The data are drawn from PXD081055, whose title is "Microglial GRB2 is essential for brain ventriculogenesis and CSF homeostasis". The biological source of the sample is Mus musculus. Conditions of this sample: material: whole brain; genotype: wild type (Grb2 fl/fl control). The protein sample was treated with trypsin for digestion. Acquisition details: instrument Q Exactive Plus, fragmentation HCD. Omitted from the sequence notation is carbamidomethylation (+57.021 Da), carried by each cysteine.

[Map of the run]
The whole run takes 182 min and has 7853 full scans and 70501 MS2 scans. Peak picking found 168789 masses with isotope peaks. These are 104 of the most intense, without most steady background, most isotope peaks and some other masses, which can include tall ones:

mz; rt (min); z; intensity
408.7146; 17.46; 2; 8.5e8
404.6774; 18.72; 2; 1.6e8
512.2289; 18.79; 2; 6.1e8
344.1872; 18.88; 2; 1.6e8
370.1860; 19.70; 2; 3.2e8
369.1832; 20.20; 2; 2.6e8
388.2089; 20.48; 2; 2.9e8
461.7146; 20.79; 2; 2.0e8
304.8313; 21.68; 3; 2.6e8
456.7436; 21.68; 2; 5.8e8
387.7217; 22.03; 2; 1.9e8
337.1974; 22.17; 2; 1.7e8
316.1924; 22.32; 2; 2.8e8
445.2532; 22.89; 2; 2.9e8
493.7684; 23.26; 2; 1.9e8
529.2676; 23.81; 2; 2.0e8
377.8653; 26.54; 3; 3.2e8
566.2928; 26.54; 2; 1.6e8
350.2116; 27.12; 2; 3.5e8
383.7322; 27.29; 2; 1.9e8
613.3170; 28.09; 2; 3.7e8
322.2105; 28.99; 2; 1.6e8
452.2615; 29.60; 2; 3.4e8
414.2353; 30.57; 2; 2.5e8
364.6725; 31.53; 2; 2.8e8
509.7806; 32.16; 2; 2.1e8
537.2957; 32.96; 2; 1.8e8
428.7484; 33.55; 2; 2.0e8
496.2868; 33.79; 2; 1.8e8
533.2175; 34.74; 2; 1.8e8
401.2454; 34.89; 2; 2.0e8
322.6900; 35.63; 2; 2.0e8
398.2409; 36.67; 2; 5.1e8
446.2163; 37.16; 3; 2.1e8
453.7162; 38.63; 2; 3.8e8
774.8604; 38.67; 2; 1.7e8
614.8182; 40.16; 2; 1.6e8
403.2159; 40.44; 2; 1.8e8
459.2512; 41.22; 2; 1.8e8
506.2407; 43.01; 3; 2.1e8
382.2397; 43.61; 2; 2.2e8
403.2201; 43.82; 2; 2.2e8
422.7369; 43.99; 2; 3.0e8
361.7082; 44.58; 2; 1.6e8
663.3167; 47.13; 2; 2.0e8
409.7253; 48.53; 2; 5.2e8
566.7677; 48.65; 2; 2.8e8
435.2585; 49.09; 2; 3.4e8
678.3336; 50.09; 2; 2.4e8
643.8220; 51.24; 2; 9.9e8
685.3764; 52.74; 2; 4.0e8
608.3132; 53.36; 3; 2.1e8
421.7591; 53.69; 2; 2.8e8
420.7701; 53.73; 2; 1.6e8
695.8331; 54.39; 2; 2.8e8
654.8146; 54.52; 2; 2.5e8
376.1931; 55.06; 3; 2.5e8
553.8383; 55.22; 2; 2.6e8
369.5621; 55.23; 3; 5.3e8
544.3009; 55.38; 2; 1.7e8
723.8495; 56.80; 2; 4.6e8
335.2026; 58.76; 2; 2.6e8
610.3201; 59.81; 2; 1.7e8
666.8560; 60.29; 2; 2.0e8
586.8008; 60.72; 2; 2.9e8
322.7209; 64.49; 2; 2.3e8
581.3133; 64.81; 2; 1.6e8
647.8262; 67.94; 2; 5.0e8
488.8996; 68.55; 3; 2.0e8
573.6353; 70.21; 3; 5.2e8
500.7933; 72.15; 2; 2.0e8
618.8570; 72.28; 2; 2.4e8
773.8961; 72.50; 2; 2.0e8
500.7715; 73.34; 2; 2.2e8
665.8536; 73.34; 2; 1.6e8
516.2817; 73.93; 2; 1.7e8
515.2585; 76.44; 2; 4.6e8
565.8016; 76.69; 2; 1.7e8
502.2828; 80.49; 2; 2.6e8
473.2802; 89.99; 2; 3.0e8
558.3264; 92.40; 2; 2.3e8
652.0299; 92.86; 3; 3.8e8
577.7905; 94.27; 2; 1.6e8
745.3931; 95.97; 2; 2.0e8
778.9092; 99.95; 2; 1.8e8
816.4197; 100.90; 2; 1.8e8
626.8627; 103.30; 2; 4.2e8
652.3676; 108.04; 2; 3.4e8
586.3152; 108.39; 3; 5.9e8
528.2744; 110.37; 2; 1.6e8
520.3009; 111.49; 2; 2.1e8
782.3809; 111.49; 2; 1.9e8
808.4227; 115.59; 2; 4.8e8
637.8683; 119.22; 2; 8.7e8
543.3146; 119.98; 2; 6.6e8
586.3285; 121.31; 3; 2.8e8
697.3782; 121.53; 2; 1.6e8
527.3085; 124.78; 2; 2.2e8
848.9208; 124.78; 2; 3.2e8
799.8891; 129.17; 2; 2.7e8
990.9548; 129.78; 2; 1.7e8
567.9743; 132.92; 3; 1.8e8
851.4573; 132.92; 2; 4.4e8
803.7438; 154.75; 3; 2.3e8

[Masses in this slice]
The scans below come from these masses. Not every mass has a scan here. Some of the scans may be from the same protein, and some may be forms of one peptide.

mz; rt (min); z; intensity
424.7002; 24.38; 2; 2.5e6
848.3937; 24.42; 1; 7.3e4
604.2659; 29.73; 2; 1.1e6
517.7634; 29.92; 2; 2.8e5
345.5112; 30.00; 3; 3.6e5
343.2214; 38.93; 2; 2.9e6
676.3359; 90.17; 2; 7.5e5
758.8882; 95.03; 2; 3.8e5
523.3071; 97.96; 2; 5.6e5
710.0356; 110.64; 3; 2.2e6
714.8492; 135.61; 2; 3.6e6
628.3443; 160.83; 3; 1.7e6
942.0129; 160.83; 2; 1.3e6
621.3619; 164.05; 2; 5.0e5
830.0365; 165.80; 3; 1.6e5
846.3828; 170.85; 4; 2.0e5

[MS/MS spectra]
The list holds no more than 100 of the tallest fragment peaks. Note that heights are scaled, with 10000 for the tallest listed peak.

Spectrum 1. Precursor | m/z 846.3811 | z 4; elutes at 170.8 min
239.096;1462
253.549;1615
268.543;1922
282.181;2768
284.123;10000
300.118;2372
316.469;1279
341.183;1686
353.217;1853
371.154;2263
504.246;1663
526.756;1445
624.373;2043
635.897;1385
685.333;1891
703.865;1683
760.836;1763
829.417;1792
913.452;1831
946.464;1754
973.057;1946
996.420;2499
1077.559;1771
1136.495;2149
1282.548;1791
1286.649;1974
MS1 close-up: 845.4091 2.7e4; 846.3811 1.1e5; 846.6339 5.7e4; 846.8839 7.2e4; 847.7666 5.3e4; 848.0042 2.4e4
Fragment matches: nothing assigned
Ranking: no reliable match

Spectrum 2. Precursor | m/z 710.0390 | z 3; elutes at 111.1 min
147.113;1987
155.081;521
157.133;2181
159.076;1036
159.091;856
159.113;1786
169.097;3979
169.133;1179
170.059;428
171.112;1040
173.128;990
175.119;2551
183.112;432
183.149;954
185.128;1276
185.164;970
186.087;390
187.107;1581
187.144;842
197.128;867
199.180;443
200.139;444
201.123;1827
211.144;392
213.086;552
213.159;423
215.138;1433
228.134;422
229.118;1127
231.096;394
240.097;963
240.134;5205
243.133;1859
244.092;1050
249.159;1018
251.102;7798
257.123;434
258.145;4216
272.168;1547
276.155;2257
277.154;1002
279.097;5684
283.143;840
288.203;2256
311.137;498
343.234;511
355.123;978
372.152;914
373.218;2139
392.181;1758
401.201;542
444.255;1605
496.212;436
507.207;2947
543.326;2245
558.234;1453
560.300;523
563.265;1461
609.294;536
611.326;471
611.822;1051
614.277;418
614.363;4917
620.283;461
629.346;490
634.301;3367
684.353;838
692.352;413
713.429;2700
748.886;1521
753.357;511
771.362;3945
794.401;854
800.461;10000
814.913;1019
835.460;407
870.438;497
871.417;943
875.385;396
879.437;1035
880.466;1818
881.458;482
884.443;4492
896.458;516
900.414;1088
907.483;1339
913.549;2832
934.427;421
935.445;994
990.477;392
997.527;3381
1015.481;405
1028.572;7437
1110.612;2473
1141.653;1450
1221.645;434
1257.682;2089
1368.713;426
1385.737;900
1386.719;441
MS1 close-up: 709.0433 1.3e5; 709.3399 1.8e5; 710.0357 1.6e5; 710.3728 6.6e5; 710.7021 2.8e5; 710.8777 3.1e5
Fragment matches:
mz,ion
147.11,y1
276.16,y2
563.27,y5
634.30,y6
771.36,y7
884.44,y8
997.53,y9
1110.61,y10
1257.68,y11
629.35,y11^2+
1385.74,y12
814.91,y14^2+
879.44,y15^2+
187.11,b2
258.15,b3
871.42,b8
753.36,y7-18
1368.71,y12-17
748.89,y13-17^2+
870.44,y15-18^2+
169.10,b2-18
240.13,b3-18
159.11,a2
372.15,int DQQ
401.20,int SALE
Ranking: {"VSALEDQQFLIIHATADEK": 0.99}

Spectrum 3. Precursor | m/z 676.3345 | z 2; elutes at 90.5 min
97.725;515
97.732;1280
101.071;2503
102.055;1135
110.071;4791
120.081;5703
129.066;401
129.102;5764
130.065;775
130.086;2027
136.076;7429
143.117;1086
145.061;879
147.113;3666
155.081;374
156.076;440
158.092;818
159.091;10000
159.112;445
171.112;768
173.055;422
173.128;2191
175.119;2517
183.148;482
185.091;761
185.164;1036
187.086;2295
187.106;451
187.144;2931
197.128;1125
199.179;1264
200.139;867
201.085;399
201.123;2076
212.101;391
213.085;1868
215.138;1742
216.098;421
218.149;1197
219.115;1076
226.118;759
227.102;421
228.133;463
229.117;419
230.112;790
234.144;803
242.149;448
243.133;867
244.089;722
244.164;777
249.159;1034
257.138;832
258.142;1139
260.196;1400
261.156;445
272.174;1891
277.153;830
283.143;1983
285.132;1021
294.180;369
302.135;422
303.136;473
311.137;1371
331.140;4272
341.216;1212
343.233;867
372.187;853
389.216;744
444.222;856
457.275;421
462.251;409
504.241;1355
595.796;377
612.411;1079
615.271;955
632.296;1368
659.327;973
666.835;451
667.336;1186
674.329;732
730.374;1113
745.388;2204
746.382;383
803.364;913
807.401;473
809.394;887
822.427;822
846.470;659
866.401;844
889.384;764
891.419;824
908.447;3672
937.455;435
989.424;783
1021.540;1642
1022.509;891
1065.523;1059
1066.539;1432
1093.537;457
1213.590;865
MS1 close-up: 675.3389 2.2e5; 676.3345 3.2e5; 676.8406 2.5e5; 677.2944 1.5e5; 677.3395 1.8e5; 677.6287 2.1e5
Fragment matches:
mz,ion
147.11,y1
261.16,y2
389.22,y3
504.24,y4
632.30,y5
745.39,y6
908.45,y7
1021.54,y8
145.06,b2
331.14,b3
444.22,b4
129.10,y1-18
130.09,y1-17
372.19,y3-17
615.27,y5-17
891.42,y7-17
595.80,y9-17^2+
667.34,precursor-18^2+
101.07,imm. Q
136.08,imm. Y
159.09,imm. W
Ranking: {"SGWLYLQDQNK": 0.99}

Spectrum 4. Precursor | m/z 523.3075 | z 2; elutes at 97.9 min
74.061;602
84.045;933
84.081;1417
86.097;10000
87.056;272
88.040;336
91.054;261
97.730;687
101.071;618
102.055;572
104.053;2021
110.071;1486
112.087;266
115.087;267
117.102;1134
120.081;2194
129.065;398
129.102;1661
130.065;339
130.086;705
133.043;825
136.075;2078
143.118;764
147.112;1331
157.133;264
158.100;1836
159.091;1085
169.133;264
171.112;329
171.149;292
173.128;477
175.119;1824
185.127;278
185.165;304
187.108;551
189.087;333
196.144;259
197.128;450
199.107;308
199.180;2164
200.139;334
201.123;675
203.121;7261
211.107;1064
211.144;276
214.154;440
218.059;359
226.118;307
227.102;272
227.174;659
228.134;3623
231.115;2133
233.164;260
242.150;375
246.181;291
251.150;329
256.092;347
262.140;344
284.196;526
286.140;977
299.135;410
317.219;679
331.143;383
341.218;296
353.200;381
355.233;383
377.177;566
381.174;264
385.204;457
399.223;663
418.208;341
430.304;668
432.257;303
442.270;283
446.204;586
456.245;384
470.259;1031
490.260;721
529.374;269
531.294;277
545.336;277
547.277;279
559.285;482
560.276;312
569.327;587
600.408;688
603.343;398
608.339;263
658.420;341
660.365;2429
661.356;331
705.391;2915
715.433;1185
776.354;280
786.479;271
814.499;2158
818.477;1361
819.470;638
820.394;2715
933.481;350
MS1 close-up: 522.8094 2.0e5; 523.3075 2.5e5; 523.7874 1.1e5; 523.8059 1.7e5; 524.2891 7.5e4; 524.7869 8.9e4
Fragment matches:
mz,ion
147.11,y1
608.34,y5
705.39,y6
353.20,y6^2+
818.48,y7
228.13,b2
341.22,b3
129.10,y1-18
130.09,y1-17
211.11,b2-17
200.14,a2
299.14,int PSN
446.20,int PSNF
559.29,int PSNFL
84.05,imm. Q-17
84.08,imm. K-17
86.10,imm. L/I
87.06,imm. N
101.07,imm. Q
120.08,imm. F
Ranking: {"VQLPSNFLK": 0.95}
Probable second peptide in the scan: LLCGLLSDR, charge 2, m/z 523.79; its peaks: y1 175.12, b2 227.17, y3 377.18, y4 490.26, y5 603.34, y6 660.37, y7 820.39, y8 933.48

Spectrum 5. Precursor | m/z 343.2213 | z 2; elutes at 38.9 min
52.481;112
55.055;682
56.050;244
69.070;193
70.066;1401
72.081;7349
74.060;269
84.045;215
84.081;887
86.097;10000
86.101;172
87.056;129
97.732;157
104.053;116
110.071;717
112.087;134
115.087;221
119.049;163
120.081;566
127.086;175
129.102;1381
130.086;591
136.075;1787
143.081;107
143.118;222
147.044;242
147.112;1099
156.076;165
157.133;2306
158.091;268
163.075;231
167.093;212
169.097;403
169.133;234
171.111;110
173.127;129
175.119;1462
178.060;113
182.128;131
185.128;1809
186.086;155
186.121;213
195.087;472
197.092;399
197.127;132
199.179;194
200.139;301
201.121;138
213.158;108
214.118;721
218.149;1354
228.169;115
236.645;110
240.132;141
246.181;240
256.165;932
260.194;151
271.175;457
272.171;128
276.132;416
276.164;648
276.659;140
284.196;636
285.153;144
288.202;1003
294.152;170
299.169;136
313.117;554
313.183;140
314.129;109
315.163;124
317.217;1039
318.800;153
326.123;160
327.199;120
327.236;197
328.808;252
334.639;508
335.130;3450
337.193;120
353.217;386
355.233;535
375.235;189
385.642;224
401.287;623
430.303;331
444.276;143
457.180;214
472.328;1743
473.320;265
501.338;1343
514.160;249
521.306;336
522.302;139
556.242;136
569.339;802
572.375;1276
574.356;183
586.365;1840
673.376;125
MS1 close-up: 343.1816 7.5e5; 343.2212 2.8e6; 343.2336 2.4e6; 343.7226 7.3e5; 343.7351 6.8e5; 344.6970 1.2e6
Fragment matches:
mz,ion
175.12,y1
288.20,y2
401.29,y3
472.33,y4
143.08,b2
214.12,b3
285.15,b4
158.09,y1-17
271.18,y2-17
115.09,a2
186.12,a3
256.17,int AAL
86.10,imm. L/I
112.09,imm. R-17
Ranking: {"AAAALLR": 0.90}

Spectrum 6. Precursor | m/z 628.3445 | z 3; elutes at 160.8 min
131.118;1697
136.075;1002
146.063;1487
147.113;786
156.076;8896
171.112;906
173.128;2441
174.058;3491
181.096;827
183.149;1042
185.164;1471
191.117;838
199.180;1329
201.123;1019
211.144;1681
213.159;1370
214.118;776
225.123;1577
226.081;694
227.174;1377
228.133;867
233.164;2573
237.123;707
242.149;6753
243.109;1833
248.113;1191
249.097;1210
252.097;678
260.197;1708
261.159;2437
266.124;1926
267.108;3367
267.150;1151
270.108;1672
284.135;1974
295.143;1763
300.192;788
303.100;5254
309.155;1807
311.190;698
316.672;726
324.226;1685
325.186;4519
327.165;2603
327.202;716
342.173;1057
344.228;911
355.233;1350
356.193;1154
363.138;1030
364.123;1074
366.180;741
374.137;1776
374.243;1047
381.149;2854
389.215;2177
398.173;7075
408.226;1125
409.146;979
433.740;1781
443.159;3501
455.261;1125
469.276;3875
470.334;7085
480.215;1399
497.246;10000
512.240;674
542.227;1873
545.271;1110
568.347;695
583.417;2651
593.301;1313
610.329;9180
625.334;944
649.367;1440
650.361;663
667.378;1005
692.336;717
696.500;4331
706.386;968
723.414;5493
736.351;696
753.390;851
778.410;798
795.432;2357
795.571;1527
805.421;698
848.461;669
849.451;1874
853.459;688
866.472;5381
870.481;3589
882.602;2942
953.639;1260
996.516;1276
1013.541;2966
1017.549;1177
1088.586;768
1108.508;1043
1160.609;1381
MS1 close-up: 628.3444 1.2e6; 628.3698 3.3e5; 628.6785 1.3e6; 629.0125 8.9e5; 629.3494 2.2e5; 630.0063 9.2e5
Fragment matches:
mz,ion
156.08,y1
284.14,y2
398.17,y3
497.25,y4
610.33,y5
723.41,y6
870.48,y7
1017.55,y8
1088.59,y9
242.15,b2
355.23,b3
469.28,b4
667.38,b6
795.43,b7
866.47,b8
1013.54,b9
1160.61,b10
266.12,y2-18
267.11,y2-17
381.15,y3-17
480.22,y4-17
593.30,y5-17
706.39,y6-17
853.46,y7-17
225.12,b2-17
649.37,b6-18
778.41,b7-17
848.46,b8-18
849.45,b8-17
996.52,b9-17
185.16,int LV-28
199.18,int LL-28
213.16,int LV
214.12,int VN
227.17,int LL
228.13,int LN
233.16,int FL-28
243.11,int NQ
261.16,int FL
267.15,int FF-28
295.14,int FF
309.16,int PTQ-18
325.19,int LNP
327.17,int PTQ
327.20,int LVN
356.19,int QLN
366.18,int AFF
374.24,int FLL
408.23,int FFL
455.26,int LVNQ
545.27,int PTQAF
692.34,int PTQAFF
Ranking: {"LQLNPTQAFFLLVNQH": 0.99}

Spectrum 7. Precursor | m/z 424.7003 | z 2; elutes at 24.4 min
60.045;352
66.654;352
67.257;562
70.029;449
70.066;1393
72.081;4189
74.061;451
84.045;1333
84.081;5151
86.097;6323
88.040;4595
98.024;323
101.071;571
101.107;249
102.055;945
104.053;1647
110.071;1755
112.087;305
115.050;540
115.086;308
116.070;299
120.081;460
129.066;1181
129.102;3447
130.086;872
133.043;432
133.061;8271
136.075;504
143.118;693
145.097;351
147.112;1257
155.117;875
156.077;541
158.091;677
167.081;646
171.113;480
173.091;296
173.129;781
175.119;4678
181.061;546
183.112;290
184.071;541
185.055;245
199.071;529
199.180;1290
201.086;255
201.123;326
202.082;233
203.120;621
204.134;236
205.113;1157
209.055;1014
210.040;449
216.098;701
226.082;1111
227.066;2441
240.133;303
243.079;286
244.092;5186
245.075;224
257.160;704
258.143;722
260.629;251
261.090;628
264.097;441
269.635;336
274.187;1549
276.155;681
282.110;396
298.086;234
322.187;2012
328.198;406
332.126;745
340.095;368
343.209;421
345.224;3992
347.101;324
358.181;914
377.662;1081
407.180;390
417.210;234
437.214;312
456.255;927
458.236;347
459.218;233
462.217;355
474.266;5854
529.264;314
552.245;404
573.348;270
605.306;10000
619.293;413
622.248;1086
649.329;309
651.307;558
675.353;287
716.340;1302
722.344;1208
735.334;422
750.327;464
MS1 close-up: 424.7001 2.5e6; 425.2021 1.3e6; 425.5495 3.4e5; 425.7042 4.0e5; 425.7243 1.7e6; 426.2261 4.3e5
Fragment matches:
mz,ion
175.12,y1
274.19,y2
345.22,y3
474.27,y4
605.31,y5
244.09,b2
158.09,y1-17
257.16,y2-17
328.20,y3-17
456.26,y4-18
716.34,y6-17
358.18,y6-18^2+
226.08,b2-18
227.07,b2-17
88.04,a1
216.10,a2
143.12,int AV-28
171.11,int AV
173.09,int EA-28
201.09,int EA
243.08,int ME-18
261.09,int ME
332.13,int MEA
72.08,imm. V
84.05,imm. E-18
101.07,imm. Q
102.06,imm. E
104.05,imm. M
112.09,imm. R-17
Ranking: {"DQMEAVR": 0.99}

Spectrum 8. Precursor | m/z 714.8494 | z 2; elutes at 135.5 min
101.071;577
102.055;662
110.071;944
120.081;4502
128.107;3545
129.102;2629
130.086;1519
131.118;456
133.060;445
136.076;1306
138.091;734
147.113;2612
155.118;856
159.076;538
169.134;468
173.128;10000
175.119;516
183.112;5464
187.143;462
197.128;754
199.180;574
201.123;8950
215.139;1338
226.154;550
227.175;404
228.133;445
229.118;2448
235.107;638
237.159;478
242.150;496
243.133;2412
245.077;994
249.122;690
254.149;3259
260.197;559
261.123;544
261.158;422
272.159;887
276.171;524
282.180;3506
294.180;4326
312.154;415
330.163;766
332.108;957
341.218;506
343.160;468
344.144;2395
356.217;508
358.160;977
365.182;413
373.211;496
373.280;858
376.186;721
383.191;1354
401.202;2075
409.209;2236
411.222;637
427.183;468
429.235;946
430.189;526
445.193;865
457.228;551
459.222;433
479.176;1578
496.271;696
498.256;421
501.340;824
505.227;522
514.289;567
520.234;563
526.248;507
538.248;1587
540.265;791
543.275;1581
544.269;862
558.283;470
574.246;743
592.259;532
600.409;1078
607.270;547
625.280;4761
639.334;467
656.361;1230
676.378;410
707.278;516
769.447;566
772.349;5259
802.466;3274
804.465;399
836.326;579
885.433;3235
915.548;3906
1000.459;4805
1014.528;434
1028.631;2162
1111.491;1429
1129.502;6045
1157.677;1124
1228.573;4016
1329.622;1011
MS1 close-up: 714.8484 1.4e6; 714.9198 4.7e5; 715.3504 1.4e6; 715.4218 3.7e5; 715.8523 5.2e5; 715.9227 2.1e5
Fragment matches:
mz,ion
147.11,y1
294.18,y2
409.21,y3
538.25,y4
625.28,y5
772.35,y6
885.43,y7
1000.46,y8
1129.50,y9
1228.57,y10
1329.62,y11
201.12,b2
429.24,b4
129.10,y1-18
130.09,y1-17
276.17,y2-18
520.23,y4-18
607.27,y5-18
1111.49,y9-18
183.11,b2-18
282.18,b3-18
411.22,b4-18
526.25,b5-18
639.33,b6-18
173.13,a2
229.12,int VE
235.11,int FS
245.08,int ED
261.16,int LF
312.15,int TVE-18
330.16,int TVE
332.11,int SED
344.14,int VED
358.16,int EDL
376.19,int DLF
445.19,int TVED
457.23,int VEDL
479.18,int FSED
505.23,int EDLF
102.06,imm. E
120.08,imm. F
Ranking: {"VTVEDLFSEDFK": 0.99}
Probable second peptide in the scan: GTIEILSDVQLIK, charge 2, m/z 714.92; its peaks: b2 159.08, y2 260.20, b3 272.16, y3 373.28, b4 401.20, y4 501.34, b5 514.29, y5 600.41, y7 802.47, y8 915.55, y9 1028.63, y10 1157.68

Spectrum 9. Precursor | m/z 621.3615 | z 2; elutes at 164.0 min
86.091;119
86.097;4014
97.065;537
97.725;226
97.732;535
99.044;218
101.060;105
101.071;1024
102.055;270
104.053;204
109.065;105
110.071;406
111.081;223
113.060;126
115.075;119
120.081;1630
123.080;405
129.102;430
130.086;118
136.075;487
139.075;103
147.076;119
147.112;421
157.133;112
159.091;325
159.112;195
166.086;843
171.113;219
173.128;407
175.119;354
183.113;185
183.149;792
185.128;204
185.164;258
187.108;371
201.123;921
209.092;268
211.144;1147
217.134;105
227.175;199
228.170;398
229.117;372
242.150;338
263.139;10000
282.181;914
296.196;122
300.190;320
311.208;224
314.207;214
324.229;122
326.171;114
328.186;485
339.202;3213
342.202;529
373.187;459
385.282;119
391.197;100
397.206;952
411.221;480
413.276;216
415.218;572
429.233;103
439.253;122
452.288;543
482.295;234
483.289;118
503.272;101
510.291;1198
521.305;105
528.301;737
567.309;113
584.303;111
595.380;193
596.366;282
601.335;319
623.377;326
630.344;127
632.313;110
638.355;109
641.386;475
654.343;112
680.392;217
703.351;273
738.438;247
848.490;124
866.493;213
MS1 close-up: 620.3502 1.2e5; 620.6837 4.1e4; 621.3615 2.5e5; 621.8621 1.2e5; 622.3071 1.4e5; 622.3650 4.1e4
Fragment matches:
mz,ion
166.09,y1
263.14,y2
391.20,y3
601.34,y5
201.12,b2
300.19,b3
413.28,b4
528.30,b5
641.39,b6
738.44,b7
373.19,y3-18
584.30,y5-17
183.11,b2-18
282.18,b3-18
510.29,b5-18
623.38,b6-18
173.13,a2
385.28,a4
159.11,int SV-28
183.15,int LP-28
187.11,int SV
211.14,int LP
229.12,int LD
242.15,int LQ
324.23,int LPL
326.17,int DLP
328.19,int VLD
339.20,int PLQ
342.20,int LDL
415.22,int SVLD
439.25,int LDLP
452.29,int LPLQ
86.10,imm. L/I
101.07,imm. Q
120.08,imm. F
Ranking: {"LSVLDLPLQPF": 0.99}

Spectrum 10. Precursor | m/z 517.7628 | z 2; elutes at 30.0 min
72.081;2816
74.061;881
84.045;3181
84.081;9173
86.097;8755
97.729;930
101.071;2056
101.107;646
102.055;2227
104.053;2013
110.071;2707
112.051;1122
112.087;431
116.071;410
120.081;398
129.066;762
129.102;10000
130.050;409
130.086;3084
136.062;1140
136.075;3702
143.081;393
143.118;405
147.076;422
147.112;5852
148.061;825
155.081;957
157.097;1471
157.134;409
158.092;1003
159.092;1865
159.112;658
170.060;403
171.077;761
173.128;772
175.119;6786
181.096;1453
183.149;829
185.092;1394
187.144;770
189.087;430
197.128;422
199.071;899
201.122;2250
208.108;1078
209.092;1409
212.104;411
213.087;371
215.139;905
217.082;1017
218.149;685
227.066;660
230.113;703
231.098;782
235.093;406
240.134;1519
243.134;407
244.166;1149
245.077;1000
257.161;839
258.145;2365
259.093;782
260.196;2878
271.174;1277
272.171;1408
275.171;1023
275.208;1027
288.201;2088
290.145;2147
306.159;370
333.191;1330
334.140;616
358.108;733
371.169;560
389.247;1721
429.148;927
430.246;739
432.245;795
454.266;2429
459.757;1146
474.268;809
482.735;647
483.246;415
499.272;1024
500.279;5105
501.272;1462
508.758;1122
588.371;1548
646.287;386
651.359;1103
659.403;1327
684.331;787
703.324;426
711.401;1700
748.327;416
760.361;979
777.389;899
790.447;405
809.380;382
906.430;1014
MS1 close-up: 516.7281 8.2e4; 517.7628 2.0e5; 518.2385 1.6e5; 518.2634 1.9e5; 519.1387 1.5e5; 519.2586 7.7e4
Fragment matches:
mz,ion
147.11,y1
275.17,y3
777.39,y8
906.43,y9
258.15,b2
501.27,b4
703.32,b6
760.36,b7
129.10,y1-18
130.09,y1-17
257.16,y3-18
240.13,b2-18
101.11,a1
508.76,precursor-18^2+
84.05,imm. E-18
84.08,imm. K-17
102.06,imm. E
Ranking: {"KEKDSDGAGK": 0.90}

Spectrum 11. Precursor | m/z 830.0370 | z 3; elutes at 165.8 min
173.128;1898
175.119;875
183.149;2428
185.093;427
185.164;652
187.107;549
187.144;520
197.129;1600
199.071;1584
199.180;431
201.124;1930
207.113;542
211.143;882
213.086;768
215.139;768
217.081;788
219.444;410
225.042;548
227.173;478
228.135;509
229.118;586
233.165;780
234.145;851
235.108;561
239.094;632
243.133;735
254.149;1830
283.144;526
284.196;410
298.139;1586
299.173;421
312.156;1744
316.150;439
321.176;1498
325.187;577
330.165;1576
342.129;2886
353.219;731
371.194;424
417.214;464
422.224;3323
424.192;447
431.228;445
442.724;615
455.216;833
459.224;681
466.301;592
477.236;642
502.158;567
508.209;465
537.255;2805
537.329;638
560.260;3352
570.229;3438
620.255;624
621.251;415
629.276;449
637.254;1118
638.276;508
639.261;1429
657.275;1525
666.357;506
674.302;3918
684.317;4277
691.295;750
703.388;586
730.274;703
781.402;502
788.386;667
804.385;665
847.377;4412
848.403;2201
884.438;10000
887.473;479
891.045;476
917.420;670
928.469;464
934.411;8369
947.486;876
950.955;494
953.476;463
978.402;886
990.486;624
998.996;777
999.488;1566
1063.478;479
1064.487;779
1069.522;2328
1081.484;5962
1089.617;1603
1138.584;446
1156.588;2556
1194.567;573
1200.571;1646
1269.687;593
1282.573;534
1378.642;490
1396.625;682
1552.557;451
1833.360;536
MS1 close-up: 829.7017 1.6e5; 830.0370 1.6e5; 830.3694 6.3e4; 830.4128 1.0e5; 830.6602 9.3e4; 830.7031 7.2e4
Fragment matches:
mz,ion
234.15,y2
321.18,y3
422.22,y4
537.26,y5
684.32,y6
847.38,y7
424.19,y7^2+
934.41,y8
1081.48,y9
1194.57,y10
1396.63,y12
217.08,b2
330.17,b3
477.24,b4
637.25,b5
978.40,b8
1063.48,y9-18
917.42,y16-17^2+
199.07,b2-18
312.16,b3-18
459.22,b4-18
298.14,int LDS-18
316.15,int LDS
342.13,int PDE
455.22,int PDEL
502.16,int CPDE
657.28,int PDELDS
1064.49,y9-18 isotope
Ranking: {"ESLFCPDELDSLFSYFDTSSK selected as M+1": 0.99}

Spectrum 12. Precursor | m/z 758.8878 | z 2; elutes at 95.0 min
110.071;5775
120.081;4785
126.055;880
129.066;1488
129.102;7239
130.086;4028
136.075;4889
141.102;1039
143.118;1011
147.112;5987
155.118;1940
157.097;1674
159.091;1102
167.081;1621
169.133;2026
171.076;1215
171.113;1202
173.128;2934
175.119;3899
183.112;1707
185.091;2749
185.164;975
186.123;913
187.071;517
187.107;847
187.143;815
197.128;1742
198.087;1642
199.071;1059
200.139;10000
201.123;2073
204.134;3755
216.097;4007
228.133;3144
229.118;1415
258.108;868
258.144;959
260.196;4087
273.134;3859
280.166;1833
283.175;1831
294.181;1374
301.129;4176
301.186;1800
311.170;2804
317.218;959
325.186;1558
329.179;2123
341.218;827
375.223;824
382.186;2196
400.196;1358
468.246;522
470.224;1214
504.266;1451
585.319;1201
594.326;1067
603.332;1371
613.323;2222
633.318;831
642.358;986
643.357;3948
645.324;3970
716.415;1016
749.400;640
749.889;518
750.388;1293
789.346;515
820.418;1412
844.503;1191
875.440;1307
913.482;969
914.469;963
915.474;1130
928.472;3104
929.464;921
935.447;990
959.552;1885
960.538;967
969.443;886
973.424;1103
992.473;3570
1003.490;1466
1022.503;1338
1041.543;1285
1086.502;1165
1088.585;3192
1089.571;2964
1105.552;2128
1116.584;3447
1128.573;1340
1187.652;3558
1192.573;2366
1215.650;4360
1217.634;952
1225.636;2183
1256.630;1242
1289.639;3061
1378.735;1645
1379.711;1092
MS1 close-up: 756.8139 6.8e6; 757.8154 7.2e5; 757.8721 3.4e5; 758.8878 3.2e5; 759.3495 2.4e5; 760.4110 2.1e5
Fragment matches:
mz,ion
147.11,y1
204.13,y2
317.22,y3
820.42,y7
935.45,y8
992.47,y9
1105.55,y10
1289.64,y12
645.32,y12^2+
228.13,b2
325.19,b3
129.10,y1-18
130.09,y1-17
186.12,y2-18
187.11,y2-17
928.47,y9-64
1225.64,y12-64
613.32,y12-64^2+
200.14,a2
258.14,int SLG
470.22,int PSLGD
Ranking: {"NLPSLGDNEM[+15.9949]LIGK": 0.99}

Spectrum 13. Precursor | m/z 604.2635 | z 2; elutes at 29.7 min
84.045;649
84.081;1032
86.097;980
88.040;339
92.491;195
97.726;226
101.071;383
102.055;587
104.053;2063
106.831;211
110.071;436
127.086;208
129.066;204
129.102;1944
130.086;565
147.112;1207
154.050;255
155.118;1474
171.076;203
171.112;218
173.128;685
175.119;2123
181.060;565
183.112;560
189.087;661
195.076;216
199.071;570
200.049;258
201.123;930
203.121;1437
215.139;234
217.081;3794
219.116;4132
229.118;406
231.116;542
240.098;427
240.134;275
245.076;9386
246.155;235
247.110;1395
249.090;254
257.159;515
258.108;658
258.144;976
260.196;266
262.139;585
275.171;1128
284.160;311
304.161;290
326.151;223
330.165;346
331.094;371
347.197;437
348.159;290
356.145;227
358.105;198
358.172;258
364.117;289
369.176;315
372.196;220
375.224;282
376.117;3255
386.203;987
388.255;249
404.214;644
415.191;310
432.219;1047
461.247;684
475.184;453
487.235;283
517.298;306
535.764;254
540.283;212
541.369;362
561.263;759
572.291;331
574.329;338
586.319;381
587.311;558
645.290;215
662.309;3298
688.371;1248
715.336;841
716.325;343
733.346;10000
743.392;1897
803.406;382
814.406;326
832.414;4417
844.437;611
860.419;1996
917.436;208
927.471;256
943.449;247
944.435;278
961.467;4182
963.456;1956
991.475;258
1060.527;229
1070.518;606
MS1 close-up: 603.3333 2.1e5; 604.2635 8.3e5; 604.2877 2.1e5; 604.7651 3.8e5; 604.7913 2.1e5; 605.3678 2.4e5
Fragment matches:
mz,ion
175.12,y1
304.16,y2
432.22,y3
561.26,y4
662.31,y5
733.35,y6
832.41,y7
963.46,y8
245.08,b2
376.12,b3
475.18,b4
415.19,y3-17
715.34,y6-18
716.33,y6-17
358.17,y6-18^2+
814.41,y7-18
358.11,b3-18
88.04,a1
217.08,a2
171.11,int VA
203.12,int MV-28
231.12,int MV
240.10,int EQ-18
258.11,int EQ
84.05,imm. E-18
101.07,imm. Q
102.06,imm. E
104.05,imm. M
Ranking: {"DEMVATEQER": 0.90}
Probable second peptide in the scan: M[+15.9949]VTGDNINTAR, charge 2, m/z 604.29; its peaks: y2 246.16, b2 247.11, b3 348.16, y4 461.25, y5 574.33, y6 688.37, y8 860.42, y9 961.47

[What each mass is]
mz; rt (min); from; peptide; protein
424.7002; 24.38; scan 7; DQMEAVR; Dpp6
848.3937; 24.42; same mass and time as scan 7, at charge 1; DQMEAVR; Dpp6
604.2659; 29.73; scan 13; DEMVATEQER; Atp2a2
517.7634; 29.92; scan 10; KEKDSDGAGK; Mical3
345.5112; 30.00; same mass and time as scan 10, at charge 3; KEKDSDGAGK; Mical3
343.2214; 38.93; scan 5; AAAALLR; Glrx5
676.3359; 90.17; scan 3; SGWLYLQDQNK; Syt12
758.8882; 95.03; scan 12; NLPSLGDNEM[+15.9949]LIGK; Slc7a14
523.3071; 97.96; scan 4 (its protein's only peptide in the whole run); VQLPSNFLK; Nwd2 (rests on one peptide)
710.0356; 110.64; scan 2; VSALEDQQFLIIHATADEK; Dpp6
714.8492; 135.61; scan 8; VTVEDLFSEDFK; Dpp6
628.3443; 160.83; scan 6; LQLNPTQAFFLLVNQH; Map1lc3a
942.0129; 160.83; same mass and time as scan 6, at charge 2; LQLNPTQAFFLLVNQH; Map1lc3a
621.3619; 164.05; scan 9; LSVLDLPLQPF; Syt12
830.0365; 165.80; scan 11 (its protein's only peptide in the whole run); ESLFCPDELDSLFSYFDTSSK selected as M+1; Acap2 (rests on one peptide)
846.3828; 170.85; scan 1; unknown; -

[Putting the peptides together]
- Scans 2, 7 and 8: 3 peptides of A-type potassium channel modulatory protein DPP6 (Dpp6, Q9Z218). These scans cover residues 70-81, 626-632 and 715-733 of its 804 residues.
- Scans 3 and 9: 2 peptides of Synaptotagmin-12 (Syt12, Q920N7). These scans cover residues 258-279 of its 421 residues.